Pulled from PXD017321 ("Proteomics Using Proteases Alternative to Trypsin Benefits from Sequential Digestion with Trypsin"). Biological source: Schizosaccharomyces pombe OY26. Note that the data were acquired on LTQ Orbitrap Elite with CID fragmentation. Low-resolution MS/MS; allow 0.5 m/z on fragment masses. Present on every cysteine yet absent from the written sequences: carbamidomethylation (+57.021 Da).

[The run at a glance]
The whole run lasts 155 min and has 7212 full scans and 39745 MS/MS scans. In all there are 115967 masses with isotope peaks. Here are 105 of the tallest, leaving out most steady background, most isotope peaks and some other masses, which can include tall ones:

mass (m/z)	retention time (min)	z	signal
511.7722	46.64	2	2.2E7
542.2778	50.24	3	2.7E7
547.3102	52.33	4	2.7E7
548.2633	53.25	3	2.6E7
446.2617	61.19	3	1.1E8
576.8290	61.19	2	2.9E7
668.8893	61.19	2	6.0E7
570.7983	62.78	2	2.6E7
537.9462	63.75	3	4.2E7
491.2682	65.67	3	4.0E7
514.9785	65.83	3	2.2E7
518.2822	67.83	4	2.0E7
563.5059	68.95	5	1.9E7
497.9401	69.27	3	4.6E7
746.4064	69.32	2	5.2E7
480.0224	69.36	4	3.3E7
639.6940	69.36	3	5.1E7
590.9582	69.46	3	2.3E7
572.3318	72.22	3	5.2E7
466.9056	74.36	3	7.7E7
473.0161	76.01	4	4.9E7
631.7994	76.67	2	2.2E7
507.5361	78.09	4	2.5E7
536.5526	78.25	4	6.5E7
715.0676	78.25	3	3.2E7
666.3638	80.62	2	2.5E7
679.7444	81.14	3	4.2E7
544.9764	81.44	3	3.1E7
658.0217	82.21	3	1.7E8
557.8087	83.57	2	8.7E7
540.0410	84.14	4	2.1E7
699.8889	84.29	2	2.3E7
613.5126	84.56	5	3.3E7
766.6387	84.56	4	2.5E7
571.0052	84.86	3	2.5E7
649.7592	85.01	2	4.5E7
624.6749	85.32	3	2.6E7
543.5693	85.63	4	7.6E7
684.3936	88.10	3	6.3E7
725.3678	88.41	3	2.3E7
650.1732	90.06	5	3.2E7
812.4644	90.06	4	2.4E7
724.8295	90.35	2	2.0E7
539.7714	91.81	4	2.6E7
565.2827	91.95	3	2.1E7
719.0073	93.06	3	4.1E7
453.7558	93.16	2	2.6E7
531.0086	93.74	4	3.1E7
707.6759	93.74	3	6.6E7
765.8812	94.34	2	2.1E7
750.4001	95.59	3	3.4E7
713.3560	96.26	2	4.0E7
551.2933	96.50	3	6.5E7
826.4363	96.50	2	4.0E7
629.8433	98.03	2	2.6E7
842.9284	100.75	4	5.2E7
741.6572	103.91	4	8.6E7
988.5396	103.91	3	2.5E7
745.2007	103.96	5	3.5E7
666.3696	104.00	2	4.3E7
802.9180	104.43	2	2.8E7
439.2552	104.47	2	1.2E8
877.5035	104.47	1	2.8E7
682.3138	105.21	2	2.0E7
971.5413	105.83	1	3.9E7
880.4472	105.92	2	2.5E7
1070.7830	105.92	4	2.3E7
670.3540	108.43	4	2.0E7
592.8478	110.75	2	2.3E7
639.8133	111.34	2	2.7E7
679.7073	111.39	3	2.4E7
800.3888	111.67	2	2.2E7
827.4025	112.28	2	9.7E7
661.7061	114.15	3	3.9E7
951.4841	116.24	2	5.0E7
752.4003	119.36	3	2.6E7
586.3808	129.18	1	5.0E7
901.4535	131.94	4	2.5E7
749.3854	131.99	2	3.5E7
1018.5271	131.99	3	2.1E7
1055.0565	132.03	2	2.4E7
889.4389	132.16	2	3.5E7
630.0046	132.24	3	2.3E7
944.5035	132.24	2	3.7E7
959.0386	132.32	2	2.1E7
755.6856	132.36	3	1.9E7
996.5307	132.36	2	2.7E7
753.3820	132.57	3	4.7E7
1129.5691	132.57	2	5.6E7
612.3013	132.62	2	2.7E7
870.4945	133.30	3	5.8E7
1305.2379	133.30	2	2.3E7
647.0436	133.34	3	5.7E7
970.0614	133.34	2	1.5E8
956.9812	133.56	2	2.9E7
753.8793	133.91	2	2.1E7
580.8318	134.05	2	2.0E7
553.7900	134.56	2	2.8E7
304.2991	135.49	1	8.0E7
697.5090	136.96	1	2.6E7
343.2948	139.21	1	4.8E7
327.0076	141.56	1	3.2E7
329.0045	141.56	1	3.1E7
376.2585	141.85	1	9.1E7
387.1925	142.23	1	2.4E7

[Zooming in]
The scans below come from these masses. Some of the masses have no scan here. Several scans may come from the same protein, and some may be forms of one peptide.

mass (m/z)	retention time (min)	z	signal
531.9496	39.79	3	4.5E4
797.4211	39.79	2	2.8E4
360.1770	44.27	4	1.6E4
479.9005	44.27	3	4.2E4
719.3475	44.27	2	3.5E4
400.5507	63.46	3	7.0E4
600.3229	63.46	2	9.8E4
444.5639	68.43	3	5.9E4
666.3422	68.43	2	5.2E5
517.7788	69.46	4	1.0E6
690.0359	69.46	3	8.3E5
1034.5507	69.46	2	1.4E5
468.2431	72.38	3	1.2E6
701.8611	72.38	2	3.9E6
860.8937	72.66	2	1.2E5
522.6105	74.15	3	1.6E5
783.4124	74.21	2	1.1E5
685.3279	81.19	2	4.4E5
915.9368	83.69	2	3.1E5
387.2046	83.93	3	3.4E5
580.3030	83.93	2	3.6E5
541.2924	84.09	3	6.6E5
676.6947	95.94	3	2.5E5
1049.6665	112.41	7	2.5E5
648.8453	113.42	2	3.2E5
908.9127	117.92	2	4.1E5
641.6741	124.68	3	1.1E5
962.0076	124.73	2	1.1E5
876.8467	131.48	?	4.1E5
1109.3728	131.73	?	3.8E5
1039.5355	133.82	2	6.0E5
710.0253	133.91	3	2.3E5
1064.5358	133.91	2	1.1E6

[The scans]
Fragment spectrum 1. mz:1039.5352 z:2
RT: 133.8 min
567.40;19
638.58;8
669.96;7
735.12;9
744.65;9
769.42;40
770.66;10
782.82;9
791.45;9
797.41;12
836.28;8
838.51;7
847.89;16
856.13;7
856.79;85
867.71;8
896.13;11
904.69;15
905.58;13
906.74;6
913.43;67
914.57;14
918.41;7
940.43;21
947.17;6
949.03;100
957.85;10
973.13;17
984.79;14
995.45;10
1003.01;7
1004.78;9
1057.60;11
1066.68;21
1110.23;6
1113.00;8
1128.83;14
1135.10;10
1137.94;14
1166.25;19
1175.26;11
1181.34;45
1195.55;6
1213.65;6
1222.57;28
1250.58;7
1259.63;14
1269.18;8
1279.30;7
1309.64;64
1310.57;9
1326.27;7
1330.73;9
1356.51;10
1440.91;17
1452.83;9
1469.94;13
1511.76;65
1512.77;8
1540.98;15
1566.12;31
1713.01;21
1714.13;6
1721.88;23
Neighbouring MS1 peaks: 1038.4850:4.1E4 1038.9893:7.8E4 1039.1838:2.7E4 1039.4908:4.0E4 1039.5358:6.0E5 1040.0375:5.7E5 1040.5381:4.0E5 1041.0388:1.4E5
Annotated peaks: 1222.57 -> y11; 1309.64 -> y12; 1440.91 -> y13; 1511.76 -> y14; 1721.88 -> y16; 567.40 -> b5; 638.58 -> b6; 769.42 -> b7; 856.79 -> b8; 1066.68 -> b10; 1452.83 -> b14; 1566.12 -> b15; 1713.01 -> b16; 838.51 -> b8-H2O; 1250.58 -> b12-NH3; 1310.57 -> y12 13C; 1512.77 -> y14 13C; 1714.13 -> b16 13C
Call: DQIPIAMSPLSNNALFLAY
Conf.: 0.99

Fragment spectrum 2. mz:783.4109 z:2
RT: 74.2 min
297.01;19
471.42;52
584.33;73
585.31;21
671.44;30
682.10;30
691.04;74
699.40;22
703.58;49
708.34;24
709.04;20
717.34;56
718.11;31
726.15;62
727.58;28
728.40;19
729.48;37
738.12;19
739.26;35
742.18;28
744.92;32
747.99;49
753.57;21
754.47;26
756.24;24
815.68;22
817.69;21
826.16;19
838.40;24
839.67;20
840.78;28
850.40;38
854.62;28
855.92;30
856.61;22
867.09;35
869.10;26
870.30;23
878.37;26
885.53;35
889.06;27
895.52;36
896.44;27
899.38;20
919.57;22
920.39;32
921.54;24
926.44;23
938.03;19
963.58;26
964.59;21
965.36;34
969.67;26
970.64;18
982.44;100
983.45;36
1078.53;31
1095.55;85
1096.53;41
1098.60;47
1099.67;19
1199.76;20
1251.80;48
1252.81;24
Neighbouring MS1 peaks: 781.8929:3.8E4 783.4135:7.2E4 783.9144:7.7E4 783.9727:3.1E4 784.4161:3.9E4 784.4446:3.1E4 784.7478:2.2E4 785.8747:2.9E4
Annotated peaks: 838.40 -> y7; 895.52 -> y8; 982.44 -> y9; 1095.55 -> y10; 1251.80 -> y12; 726.15 -> y14++; 584.33 -> b6; 671.44 -> b7; 856.61 -> b9; 969.67 -> b10; 1098.60 -> b11; 1199.76 -> b12; 878.37 -> y8-NH3; 585.31 -> b6 13C; 896.44 -> y8 13C; 970.64 -> b10 13C; 983.45 -> y9 13C; 1096.53 -> y10 13C; 1099.67 -> b11 13C; 1252.81 -> y12 13C
Call: DAKGVISGKLETSFN
Conf.: 0.99

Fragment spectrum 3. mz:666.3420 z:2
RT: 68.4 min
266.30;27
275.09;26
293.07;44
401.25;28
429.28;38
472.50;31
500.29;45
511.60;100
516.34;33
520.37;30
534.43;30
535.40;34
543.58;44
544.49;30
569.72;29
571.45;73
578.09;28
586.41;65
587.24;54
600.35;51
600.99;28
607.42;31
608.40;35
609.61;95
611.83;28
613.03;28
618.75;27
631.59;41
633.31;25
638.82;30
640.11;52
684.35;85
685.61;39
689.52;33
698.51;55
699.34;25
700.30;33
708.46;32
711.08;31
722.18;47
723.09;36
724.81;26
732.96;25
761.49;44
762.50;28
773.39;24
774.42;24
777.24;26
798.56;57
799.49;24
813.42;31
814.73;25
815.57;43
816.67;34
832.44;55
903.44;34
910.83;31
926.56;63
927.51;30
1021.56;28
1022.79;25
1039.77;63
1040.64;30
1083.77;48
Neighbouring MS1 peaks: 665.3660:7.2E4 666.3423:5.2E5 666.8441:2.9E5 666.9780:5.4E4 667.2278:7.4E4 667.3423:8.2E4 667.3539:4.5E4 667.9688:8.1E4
Annotated peaks: 293.07 -> y2; 534.43 -> y4; 761.49 -> y6; 832.44 -> y7; 903.44 -> y8; 569.72 -> y10++; 266.30 -> b3; 429.28 -> b4; 500.29 -> b5; 571.45 -> b6; 684.35 -> b7; 798.56 -> b8; 926.56 -> b9; 1039.77 -> b10; 520.37 -> b10++; 275.09 -> y2-H2O; 516.34 -> y4-H2O; 1021.56 -> b10-H2O; 401.25 -> a4; 762.50 -> y6 13C; 799.49 -> b8 13C; 927.51 -> b9 13C; 1040.64 -> b10 13C
Call: PPAYAAINKLCN
Conf.: 0.99

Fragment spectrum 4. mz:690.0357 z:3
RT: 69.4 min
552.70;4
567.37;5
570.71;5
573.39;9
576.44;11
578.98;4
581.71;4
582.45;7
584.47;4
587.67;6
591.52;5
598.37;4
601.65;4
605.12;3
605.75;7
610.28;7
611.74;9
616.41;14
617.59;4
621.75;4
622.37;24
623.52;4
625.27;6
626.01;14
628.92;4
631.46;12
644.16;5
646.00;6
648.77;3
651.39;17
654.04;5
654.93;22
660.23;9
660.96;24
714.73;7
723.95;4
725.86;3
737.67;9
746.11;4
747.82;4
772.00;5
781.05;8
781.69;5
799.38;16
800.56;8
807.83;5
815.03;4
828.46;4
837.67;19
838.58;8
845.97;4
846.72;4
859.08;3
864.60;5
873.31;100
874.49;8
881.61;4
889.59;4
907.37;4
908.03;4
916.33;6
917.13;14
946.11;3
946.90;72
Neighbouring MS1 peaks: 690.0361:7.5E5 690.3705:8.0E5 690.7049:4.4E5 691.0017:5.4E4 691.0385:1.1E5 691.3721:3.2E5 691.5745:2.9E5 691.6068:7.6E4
Annotated peaks: 799.38 -> b7; 737.67 -> b14++; 781.05 -> b15++; 837.67 -> b16++; 873.31 -> b17++; 946.90 -> b18++; 631.46 -> b18+++; 800.56 -> b7 13C
Call: DTQRLGQPAHKAGLSLAFSA
Conf.: 0.90

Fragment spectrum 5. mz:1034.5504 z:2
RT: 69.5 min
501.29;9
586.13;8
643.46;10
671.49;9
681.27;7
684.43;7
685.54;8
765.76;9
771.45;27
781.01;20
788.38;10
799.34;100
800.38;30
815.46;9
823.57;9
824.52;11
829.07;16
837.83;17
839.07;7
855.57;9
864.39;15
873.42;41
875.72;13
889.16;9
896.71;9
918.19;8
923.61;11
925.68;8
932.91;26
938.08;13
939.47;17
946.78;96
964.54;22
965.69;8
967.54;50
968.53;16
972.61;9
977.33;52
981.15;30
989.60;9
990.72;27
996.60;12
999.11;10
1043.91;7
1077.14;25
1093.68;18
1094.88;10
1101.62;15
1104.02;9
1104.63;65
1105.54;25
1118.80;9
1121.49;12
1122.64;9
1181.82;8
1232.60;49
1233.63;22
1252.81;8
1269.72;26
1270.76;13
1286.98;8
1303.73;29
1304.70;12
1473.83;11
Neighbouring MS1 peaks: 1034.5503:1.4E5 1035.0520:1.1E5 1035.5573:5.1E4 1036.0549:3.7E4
Annotated peaks: 964.54 -> y10; 1101.62 -> y11; 1269.72 -> y13; 977.33 -> y19++; 501.29 -> b4; 671.49 -> b6; 799.34 -> b7; 967.54 -> b9; 1104.63 -> b10; 1232.60 -> b11; 1303.73 -> b12; 1473.83 -> b14; 946.78 -> b18++; 1252.81 -> y13-NH3; 771.45 -> a7; 939.47 -> a9; 643.46 -> a6 or b12-H2O++; 800.38 -> b7 13C; 965.69 -> y10 13C; 968.53 -> b9 13C; 1105.54 -> b10 13C; 1233.63 -> b11 13C; 1270.76 -> y13 13C; 1304.70 -> b12 13C
Call: DTQRLGQPAHKAGLSLAFSA
Conf.: 0.99

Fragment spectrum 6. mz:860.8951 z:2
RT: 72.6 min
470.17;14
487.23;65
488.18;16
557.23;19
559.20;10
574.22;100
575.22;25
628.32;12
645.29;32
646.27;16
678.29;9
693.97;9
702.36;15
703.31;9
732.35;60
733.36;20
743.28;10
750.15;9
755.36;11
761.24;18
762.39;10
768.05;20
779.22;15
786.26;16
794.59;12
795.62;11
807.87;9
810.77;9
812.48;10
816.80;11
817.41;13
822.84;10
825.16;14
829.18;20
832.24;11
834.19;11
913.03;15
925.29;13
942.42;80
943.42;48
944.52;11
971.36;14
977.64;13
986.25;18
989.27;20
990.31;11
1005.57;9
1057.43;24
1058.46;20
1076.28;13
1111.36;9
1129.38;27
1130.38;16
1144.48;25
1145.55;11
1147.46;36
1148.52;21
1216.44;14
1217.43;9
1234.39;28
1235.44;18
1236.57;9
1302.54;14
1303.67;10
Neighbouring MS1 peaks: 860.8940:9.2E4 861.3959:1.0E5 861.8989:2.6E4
Annotated peaks: 487.23 -> y4; 574.22 -> y5; 645.29 -> y6; 732.35 -> y7; 942.42 -> y9; 1057.43 -> y10; 1144.48 -> y11; 1302.54 -> y13; 702.36 -> y14++; 779.22 -> b8; 989.27 -> b10; 1147.46 -> b12; 1234.39 -> b13; 470.17 -> y4-NH3; 557.23 -> y5-NH3; 559.20 -> b6-H2O; 761.24 -> b8-H2O; 971.36 -> b10-H2O; 1129.38 -> b12-H2O; 1216.44 -> b13-H2O; 488.18 -> y4 13C; 575.22 -> y5 13C; 733.36 -> y7 13C; 762.39 -> b8-H2O 13C; 943.42 -> y9 13C; 990.31 -> b10 13C; 1058.46 -> y10 13C; 1130.38 -> b12-H2O 13C; 1145.55 -> y11 13C; 1148.52 -> b12 13C; 1217.43 -> b13-H2O 13C; 1235.44 -> b13 13C; 1303.67 -> y13 13C
Call: DAMTGTSDPLSASPRTN
Conf.: 0.99

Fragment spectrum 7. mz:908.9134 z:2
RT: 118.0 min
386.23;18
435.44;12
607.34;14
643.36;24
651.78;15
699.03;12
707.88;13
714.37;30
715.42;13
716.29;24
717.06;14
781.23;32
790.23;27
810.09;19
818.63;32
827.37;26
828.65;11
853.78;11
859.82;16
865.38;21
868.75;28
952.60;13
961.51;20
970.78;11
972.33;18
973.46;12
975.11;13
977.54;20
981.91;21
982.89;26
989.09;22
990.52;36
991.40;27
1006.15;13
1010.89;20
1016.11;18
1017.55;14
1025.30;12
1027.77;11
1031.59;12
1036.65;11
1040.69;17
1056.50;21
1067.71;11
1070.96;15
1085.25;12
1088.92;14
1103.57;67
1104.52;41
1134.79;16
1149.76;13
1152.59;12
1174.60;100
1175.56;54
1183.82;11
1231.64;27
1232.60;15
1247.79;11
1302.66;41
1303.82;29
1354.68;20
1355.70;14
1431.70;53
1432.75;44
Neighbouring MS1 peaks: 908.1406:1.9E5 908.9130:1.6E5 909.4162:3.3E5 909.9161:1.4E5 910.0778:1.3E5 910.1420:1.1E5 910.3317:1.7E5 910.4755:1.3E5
Annotated peaks: 386.23 -> y3; 643.36 -> y6; 714.37 -> y7; 827.37 -> y8; 1031.59 -> y10; 1354.68 -> y13; 990.52 -> b9; 1103.57 -> b10; 1174.60 -> b11; 1231.64 -> b12; 1302.66 -> b13; 1431.70 -> b14; 818.63 -> b16++; 715.42 -> y7 13C; 991.40 -> b9 13C; 1104.52 -> b10 13C; 1175.56 -> b11 13C; 1232.60 -> b12 13C; 1303.82 -> b13 13C; 1355.70 -> y13 13C; 1432.75 -> b14 13C
Call: DFTVGHEGFLAGAEFGY
Conf.: 0.99

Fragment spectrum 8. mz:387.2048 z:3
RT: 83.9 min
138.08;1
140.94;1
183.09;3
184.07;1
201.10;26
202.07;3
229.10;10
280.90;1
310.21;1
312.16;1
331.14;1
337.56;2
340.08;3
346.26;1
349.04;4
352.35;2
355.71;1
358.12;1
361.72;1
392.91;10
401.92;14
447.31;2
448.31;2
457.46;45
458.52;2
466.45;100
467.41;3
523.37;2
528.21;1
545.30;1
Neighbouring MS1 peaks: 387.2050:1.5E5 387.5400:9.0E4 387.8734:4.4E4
Annotated peaks: 447.31 -> y3; 337.56 -> y5++; 401.92 -> y6++; 466.45 -> y7++; 229.10 -> b2; 392.91 -> y6-H2O++; 457.46 -> y7-H2O++; 340.08 -> b3-H2O; 201.10 -> a2
Call: DLEELIHKY
Conf.: 0.99

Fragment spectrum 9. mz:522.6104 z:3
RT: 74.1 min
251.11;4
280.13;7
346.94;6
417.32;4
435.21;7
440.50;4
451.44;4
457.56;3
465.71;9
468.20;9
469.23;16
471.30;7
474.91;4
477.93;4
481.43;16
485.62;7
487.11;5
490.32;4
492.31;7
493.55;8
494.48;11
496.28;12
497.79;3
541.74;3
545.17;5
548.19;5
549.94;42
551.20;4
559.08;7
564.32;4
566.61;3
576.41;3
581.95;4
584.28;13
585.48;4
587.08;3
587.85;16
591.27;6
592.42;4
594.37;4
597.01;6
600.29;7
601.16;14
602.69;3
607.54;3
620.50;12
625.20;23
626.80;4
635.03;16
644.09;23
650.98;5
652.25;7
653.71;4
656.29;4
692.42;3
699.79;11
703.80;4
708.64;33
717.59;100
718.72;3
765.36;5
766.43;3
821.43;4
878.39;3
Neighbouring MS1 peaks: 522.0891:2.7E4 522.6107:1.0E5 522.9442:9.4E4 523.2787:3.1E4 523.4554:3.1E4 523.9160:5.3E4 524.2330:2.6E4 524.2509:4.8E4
Annotated peaks: 280.13 -> y2; 468.20 -> y4; 471.30 -> b5; 584.28 -> b6; 549.94 -> b11++; 644.09 -> b13++; 717.59 -> b14++; 635.03 -> b13-H2O++; 708.64 -> b14-H2O++
Call: DAKGVISGKLETSFN
Conf.: 0.99

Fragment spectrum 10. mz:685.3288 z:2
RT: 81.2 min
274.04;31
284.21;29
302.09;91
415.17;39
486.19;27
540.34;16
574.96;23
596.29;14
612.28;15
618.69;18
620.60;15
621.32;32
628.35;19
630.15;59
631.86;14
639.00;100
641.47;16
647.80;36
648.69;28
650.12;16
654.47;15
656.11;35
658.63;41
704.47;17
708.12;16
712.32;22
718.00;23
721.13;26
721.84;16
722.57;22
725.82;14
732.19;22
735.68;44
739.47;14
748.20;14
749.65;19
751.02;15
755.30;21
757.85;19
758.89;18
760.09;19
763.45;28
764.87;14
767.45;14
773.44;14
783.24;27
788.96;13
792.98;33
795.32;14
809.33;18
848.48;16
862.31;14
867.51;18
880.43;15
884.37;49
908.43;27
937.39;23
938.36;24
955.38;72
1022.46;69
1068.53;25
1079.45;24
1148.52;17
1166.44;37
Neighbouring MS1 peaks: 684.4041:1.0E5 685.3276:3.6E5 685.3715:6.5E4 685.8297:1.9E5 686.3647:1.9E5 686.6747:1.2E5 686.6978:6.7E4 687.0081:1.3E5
Annotated peaks: 712.32 -> y7; 783.24 -> y8; 884.37 -> y9; 955.38 -> y10; 1068.53 -> y11; 302.09 -> b2; 415.17 -> b3; 486.19 -> b4; 795.32 -> b7; 908.43 -> b8; 1022.46 -> b9; 1079.45 -> b10; 1166.44 -> b11; 647.80 -> b12++; 937.39 -> y10-H2O; 938.36 -> y10-NH3; 1148.52 -> b11-H2O; 274.04 -> a2; 880.43 -> a8
Call: DWIATAHLNGSQG
Conf.: 0.99

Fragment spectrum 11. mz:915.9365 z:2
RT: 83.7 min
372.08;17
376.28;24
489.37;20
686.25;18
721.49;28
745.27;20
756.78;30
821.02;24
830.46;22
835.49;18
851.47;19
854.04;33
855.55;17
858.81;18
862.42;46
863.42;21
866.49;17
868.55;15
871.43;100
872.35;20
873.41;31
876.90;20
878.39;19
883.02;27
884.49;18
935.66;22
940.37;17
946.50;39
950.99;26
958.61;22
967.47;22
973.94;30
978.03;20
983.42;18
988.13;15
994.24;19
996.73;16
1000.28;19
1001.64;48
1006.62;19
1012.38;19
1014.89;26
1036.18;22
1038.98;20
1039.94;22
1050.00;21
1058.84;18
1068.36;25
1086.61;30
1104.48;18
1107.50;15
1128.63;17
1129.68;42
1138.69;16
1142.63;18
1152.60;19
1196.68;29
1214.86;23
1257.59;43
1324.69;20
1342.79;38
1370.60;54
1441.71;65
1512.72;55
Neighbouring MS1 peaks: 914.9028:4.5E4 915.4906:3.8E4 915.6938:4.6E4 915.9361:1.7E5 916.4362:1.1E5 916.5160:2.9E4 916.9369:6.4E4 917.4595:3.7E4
Annotated peaks: 830.46 -> y8; 958.61 -> y9; 1086.61 -> y10; 1214.86 -> y11; 1342.79 -> y12; 376.28 -> b3; 489.37 -> b4; 745.27 -> b6; 873.41 -> b7; 1001.64 -> b8; 1129.68 -> b9; 1257.59 -> b10; 1370.60 -> b11; 1441.71 -> b12; 1512.72 -> b13; 1196.68 -> y11-H2O; 1324.69 -> y12-H2O; 855.55 -> b7-H2O; 983.42 -> b8-H2O
Call: DEMIQQQQQQLAAQTA
Conf.: 0.99

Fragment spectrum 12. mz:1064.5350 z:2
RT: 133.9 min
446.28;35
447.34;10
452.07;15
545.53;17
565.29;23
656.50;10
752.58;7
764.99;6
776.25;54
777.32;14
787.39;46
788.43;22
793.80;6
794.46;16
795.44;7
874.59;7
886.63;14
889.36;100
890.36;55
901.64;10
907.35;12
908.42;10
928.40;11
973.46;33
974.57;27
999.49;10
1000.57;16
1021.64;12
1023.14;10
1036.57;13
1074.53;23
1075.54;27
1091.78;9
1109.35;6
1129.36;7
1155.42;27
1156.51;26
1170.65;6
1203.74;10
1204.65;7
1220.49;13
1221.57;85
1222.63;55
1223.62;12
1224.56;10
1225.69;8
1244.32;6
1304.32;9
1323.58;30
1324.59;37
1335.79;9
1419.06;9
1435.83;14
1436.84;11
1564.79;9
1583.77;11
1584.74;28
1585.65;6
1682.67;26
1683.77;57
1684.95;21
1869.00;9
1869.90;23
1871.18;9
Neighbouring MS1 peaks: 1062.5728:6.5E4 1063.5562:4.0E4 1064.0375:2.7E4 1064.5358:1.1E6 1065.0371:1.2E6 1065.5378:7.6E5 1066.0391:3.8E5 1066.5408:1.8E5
Annotated peaks: 446.28 -> y4; 545.53 -> y5; 787.39 -> y7; 886.63 -> y8; 973.46 -> y9; 1074.53 -> y10; 1221.57 -> y11; 1435.83 -> y13; 452.07 -> b3; 565.29 -> b4; 794.46 -> b6; 907.35 -> b7; 1155.42 -> b9; 1583.77 -> b13; 1682.67 -> b14; 1869.00 -> b16; 776.25 -> b6-H2O; 889.36 -> b7-H2O; 1036.57 -> b8-H2O; 1323.58 -> b11-H2O; 1324.59 -> b11-NH3; 447.34 -> y4 13C; 788.43 -> y7 13C; 795.44 -> b6 13C; 890.36 -> b7-H2O 13C; 1222.63 -> y11 13C; 1436.84 -> y13 13C
Call: [Acetyl]-MDYIQTLFTSVNQVGEKI
Conf.: 0.99

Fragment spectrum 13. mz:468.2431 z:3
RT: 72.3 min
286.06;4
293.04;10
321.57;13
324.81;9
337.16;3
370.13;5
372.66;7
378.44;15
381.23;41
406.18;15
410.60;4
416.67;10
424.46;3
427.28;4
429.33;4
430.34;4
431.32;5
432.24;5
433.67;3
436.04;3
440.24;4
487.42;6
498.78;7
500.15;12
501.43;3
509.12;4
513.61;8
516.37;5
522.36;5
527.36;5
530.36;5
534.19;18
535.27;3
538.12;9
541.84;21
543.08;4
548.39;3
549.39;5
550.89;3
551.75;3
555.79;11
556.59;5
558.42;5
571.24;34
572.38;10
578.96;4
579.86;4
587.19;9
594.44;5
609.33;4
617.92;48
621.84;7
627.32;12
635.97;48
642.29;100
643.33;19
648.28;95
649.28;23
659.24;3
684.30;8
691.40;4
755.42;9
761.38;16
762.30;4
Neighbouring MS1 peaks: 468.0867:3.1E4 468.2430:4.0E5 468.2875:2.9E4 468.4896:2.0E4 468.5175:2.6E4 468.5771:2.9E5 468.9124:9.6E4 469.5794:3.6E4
Relative to scan 3, this peptide measures about 71.04 Da heavier. Recurring here: scan 3's y2, y4 and y6. Shifted by that mass: scan 3's b3 to 337.16 (b4 here), b4 to 500.15 (b5 here), b5 to 571.24 (b6 here), b6 to 642.29 (b7 here), b7 to 755.42 (b8 here).
Annotated peaks: 293.04 -> y2; 406.18 -> y3; 534.19 -> y4; 648.28 -> y5; 324.81 -> y5++; 761.38 -> y6; 381.23 -> y6++; 416.67 -> y7++; 617.92 -> y11++; 337.16 -> b4; 500.15 -> b5; 571.24 -> b6; 642.29 -> b7; 321.57 -> b7++; 755.42 -> b8; 378.44 -> b8++; 555.79 -> b11++; 635.97 -> b12++; 627.32 -> b12-NH3++ or b12-H2O++; 535.27 -> y4 13C; 572.38 -> b6 13C; 643.33 -> b7 13C; 649.28 -> y5 13C; 762.30 -> y6 13C
Call: APPAYAAINKLCN
Conf.: 0.99

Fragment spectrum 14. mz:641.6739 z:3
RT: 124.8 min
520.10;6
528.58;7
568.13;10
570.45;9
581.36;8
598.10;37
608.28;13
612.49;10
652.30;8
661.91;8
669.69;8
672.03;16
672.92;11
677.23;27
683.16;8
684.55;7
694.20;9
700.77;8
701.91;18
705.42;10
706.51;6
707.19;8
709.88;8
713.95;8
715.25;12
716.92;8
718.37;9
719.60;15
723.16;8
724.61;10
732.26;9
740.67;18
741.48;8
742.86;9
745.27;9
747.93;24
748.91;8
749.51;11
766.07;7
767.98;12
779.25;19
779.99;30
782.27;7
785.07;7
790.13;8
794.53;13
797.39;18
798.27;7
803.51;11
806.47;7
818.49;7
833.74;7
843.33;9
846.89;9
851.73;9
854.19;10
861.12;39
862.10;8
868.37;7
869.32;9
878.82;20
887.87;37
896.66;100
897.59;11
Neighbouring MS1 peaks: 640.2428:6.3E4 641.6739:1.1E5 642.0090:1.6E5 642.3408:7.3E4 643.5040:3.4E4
Annotated peaks: 581.36 -> y5; 652.30 -> y6; 790.13 -> y15++; 672.03 -> b14++; 861.12 -> b17++; 896.66 -> b18++
Call: DAASTANAITLELASKYAL
Conf.: 0.99

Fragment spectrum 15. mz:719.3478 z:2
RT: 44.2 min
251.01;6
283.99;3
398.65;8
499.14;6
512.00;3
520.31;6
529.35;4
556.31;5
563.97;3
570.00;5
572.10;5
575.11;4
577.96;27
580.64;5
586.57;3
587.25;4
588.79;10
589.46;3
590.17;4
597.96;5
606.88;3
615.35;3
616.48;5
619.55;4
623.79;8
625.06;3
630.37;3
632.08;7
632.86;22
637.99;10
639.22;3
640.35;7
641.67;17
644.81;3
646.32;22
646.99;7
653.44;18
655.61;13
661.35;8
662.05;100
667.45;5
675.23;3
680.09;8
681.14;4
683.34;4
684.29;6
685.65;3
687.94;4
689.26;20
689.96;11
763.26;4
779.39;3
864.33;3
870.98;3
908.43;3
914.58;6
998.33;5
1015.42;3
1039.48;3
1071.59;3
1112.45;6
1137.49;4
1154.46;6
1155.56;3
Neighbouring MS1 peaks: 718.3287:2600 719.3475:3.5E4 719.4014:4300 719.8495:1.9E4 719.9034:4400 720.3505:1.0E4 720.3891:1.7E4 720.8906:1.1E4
Annotated peaks: 283.99 -> y2; 640.35 -> y5; 662.05 -> y10++; 998.33 -> b8; 1154.46 -> b9; 577.96 -> b9++; 646.32 -> b10++; 779.39 -> y6-NH3; 908.43 -> y7-NH3; 1071.59 -> y8-NH3; 1137.49 -> b9-NH3; 251.01 -> a2; 1155.56 -> b9 13C
Call: DYAYERSLRHQ
Conf.: 0.99

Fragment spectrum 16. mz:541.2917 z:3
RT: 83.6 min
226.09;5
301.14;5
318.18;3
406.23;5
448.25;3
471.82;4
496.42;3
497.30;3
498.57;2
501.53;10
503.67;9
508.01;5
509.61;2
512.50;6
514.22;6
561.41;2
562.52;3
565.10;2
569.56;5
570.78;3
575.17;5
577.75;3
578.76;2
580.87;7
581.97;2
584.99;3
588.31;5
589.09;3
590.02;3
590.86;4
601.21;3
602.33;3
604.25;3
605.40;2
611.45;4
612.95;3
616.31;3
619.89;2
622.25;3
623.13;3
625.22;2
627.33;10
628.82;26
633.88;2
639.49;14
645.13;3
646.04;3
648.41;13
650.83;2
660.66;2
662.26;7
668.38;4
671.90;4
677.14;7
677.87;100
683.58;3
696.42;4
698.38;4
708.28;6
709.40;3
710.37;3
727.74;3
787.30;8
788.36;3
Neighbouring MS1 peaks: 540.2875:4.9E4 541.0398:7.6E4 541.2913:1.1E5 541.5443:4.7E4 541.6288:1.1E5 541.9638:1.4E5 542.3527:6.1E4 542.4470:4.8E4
Annotated peaks: no assignments
Call: not identified

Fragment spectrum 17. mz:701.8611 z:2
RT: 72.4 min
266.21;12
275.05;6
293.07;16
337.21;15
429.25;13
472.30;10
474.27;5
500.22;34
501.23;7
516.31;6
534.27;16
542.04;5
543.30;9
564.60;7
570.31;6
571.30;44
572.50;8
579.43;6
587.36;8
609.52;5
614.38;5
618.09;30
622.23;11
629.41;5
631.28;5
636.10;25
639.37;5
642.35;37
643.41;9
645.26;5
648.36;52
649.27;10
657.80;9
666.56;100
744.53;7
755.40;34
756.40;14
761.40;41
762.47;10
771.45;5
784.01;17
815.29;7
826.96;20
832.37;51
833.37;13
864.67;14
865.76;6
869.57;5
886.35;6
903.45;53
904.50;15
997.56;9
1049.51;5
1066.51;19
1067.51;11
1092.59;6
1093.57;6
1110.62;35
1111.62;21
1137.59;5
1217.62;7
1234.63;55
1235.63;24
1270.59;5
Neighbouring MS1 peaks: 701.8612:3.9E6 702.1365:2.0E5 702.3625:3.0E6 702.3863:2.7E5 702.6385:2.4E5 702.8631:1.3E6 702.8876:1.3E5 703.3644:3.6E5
Same neutral mass as scan 13, in a different charge state and at about the same time. The peaks in common include that scan's b7, b8, b12++, y2, y4, y5, y6 and y11++.
Annotated peaks: 293.07 -> y2; 534.27 -> y4; 648.36 -> y5; 761.40 -> y6; 832.37 -> y7; 903.45 -> y8; 1066.51 -> y9; 1137.59 -> y10; 1234.63 -> y11; 618.09 -> y11++; 666.56 -> y12++; 266.21 -> b3; 337.21 -> b4; 500.22 -> b5; 571.30 -> b6; 642.35 -> b7; 755.40 -> b8; 869.57 -> b9; 997.56 -> b10; 1110.62 -> b11; 1270.59 -> b12; 636.10 -> b12++; 275.05 -> y2-H2O; 516.31 -> y4-H2O; 631.28 -> y5-NH3; 886.35 -> y8-NH3; 1049.51 -> y9-NH3; 1217.62 -> y11-NH3; 1092.59 -> b11-H2O; 1093.57 -> b11-NH3; 472.30 -> a5; 543.30 -> a6; 614.38 -> a7; 501.23 -> b5 13C; 572.50 -> b6 13C; 643.41 -> b7 13C; 649.27 -> y5 13C; 756.40 -> b8 13C; 762.47 -> y6 13C; 833.37 -> y7 13C; 904.50 -> y8 13C; 1067.51 -> y9 13C; 1111.62 -> b11 13C; 1235.63 -> y11 13C
Call: APPAYAAINKLCN
Conf.: 0.99

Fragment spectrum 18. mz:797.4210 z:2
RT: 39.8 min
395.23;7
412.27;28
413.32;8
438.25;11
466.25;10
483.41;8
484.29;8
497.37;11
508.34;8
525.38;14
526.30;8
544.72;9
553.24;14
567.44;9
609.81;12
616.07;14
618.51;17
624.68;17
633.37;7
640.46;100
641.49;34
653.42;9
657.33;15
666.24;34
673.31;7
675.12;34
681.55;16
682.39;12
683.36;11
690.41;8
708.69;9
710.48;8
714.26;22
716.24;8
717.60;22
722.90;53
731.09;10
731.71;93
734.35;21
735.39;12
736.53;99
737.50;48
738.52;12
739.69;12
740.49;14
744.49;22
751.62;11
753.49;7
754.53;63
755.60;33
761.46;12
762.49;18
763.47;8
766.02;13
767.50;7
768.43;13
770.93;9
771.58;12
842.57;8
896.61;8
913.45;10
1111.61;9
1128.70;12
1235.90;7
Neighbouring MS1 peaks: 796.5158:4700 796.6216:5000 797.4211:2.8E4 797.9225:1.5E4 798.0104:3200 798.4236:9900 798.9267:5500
Annotated peaks: 842.57 -> y9; 913.45 -> y10; 1128.70 -> y12; 633.37 -> y13++; 690.41 -> y14++; 466.25 -> b4; 553.24 -> b5; 675.12 -> b14++; 731.71 -> b15++; 767.50 -> y8-H2O; 768.43 -> y8-NH3; 896.61 -> y10-NH3; 1111.61 -> y12-NH3; 734.35 -> b7-H2O; 438.25 -> a4; 525.38 -> a5; 653.42 -> a6; 681.55 -> b6 or y14-H2O++
Call: DVNHSKAGPGSGKLLN
Conf.: 0.99

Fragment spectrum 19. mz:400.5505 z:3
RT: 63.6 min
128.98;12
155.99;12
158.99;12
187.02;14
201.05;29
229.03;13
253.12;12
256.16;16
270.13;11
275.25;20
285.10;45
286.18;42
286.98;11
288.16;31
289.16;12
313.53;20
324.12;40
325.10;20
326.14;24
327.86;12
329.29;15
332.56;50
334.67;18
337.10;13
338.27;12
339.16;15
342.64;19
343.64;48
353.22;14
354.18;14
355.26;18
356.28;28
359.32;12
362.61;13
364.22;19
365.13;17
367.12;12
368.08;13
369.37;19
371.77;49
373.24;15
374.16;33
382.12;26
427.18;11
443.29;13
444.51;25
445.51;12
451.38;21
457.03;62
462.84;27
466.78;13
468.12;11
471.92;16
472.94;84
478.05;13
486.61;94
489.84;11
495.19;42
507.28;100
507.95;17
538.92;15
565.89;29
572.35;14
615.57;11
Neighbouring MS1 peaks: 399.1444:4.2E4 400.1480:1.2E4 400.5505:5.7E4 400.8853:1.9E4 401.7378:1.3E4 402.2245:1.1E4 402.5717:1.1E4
Annotated peaks: 155.99 -> y1; 356.28 -> y3; 457.03 -> y8++; 507.28 -> y9++; 187.02 -> b2; 270.13 -> b3-H2O; 288.16 -> b3 or b6++
Call: DATISSRLSLH
Conf.: 0.99

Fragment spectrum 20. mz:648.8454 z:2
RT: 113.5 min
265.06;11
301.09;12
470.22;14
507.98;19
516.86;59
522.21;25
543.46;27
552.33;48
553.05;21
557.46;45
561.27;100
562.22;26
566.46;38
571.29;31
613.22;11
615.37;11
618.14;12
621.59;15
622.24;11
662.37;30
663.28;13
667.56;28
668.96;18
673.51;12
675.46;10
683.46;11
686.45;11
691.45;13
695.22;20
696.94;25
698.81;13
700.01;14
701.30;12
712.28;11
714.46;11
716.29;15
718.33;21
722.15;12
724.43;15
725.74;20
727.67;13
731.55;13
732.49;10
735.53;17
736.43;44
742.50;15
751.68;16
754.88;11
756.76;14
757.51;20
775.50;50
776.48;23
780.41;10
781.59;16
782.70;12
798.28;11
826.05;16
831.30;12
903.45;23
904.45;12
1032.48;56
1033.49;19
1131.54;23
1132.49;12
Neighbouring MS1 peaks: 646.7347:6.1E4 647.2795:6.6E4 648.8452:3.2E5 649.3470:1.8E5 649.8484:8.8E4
Annotated peaks: 265.06 -> y2; 522.21 -> y4; 736.43 -> y6; 301.09 -> b3; 561.27 -> b5; 662.37 -> b6; 775.50 -> b7; 903.45 -> b8; 1032.48 -> b9; 516.86 -> b9++; 1131.54 -> b10; 566.46 -> b10++; 718.33 -> y6-H2O; 562.22 -> b5 13C; 663.28 -> b6 13C; 776.48 -> b7 13C; 904.45 -> b8 13C; 1033.49 -> b9 13C; 1132.49 -> b10 13C
Call: DGKFLTLQEVF
Conf.: 0.99

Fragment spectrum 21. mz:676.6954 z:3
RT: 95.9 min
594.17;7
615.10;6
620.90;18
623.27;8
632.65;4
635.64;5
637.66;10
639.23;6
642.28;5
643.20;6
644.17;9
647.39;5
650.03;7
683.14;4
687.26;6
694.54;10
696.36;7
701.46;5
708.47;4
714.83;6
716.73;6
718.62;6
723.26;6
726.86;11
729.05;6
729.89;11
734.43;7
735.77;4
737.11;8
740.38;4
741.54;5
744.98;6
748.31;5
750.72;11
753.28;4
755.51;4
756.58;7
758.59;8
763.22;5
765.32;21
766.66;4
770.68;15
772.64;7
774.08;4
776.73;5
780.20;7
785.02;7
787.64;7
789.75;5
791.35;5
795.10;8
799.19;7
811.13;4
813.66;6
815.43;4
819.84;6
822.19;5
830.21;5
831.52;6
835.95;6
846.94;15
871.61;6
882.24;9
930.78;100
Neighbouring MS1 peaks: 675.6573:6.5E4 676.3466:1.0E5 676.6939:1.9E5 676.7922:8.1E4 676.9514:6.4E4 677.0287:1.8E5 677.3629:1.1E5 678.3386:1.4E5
Compared with scan 13, this peptide measures about 625.36 Da heavier. Shared peaks include that scan's b7. Moved by the same mass, divided by the ion's charge: that scan's y5++ to 637.66 (y10++ here), y11++ to 930.78 (y16++ here).
Annotated peaks: 644.17 -> y5; 758.59 -> y6; 637.66 -> y10++; 729.89 -> y12++; 765.32 -> y13++; 846.94 -> y14++; 882.24 -> y15++; 930.78 -> y16++; 620.90 -> y16+++; 642.28 -> b7; 750.72 -> b14++
Call: APPAYAAINKLCNDLLQR
Conf.: 0.99

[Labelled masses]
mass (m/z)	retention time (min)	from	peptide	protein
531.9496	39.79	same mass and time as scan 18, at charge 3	DVNHSKAGPGSGKLLN	ada1
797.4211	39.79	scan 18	DVNHSKAGPGSGKLLN	ada1
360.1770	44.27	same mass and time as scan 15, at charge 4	DYAYERSLRHQ	ada1
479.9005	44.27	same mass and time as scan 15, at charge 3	DYAYERSLRHQ	ada1
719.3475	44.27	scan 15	DYAYERSLRHQ	ada1
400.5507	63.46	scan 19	DATISSRLSLH	ada1
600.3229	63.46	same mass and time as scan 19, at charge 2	DATISSRLSLH	ada1
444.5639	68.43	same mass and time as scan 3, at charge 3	PPAYAAINKLCN	por1
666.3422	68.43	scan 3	PPAYAAINKLCN	por1
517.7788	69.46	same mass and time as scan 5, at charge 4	DTQRLGQPAHKAGLSLAFSA	por1
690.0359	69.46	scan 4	DTQRLGQPAHKAGLSLAFSA	por1
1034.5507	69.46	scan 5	DTQRLGQPAHKAGLSLAFSA	por1
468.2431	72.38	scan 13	APPAYAAINKLCN	por1
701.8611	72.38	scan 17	APPAYAAINKLCN	por1
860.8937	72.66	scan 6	DAMTGTSDPLSASPRTN	ada1
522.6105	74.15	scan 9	DAKGVISGKLETSFN	por1
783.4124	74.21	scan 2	DAKGVISGKLETSFN	por1
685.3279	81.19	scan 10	DWIATAHLNGSQG	tom40
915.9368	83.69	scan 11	DEMIQQQQQQLAAQTA	tom40
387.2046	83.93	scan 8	DLEELIHKY	ada1
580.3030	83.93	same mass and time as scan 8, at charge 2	DLEELIHKY	ada1
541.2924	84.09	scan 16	unassigned	-
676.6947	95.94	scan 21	APPAYAAINKLCNDLLQR	por1
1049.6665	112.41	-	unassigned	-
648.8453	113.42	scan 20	DGKFLTLQEVF	ada1
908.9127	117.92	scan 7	DFTVGHEGFLAGAEFGY	por1
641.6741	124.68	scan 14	DAASTANAITLELASKYAL	por1
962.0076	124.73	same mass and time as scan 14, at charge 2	DAASTANAITLELASKYAL	por1
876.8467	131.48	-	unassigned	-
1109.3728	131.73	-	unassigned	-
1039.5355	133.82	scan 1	DQIPIAMSPLSNNALFLAY	ada1
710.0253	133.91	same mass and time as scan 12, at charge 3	[Acetyl]-MDYIQTLFTSVNQVGEKI	tom40
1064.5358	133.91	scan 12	[Acetyl]-MDYIQTLFTSVNQVGEKI	tom40

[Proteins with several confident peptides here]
- Scans 1, 6, 8, 15, 18, 19 and 20: 7 peptides of AMP deaminase (ada1, P50998). These scans cover residues 48-58, 95-110, 351-361, 626-644 and 761-797 of its 831 residues.
- Scans 2, 3, 4, 5, 7, 9, 13, 14, 17 and 21: 7 peptides of Non-selective voltage-gated ion channel (por1, Q9P544). These scans cover residues 2-19, 47-61, 137-153, 208-226 and 263-282 of its 282 residues.
- Scans 10, 11 and 12: 3 peptides of Probable mitochondrial import receptor subunit tom40 (tom40, O13656). These scans cover residues 1-18, 210-222 and 329-344 of its 344 residues.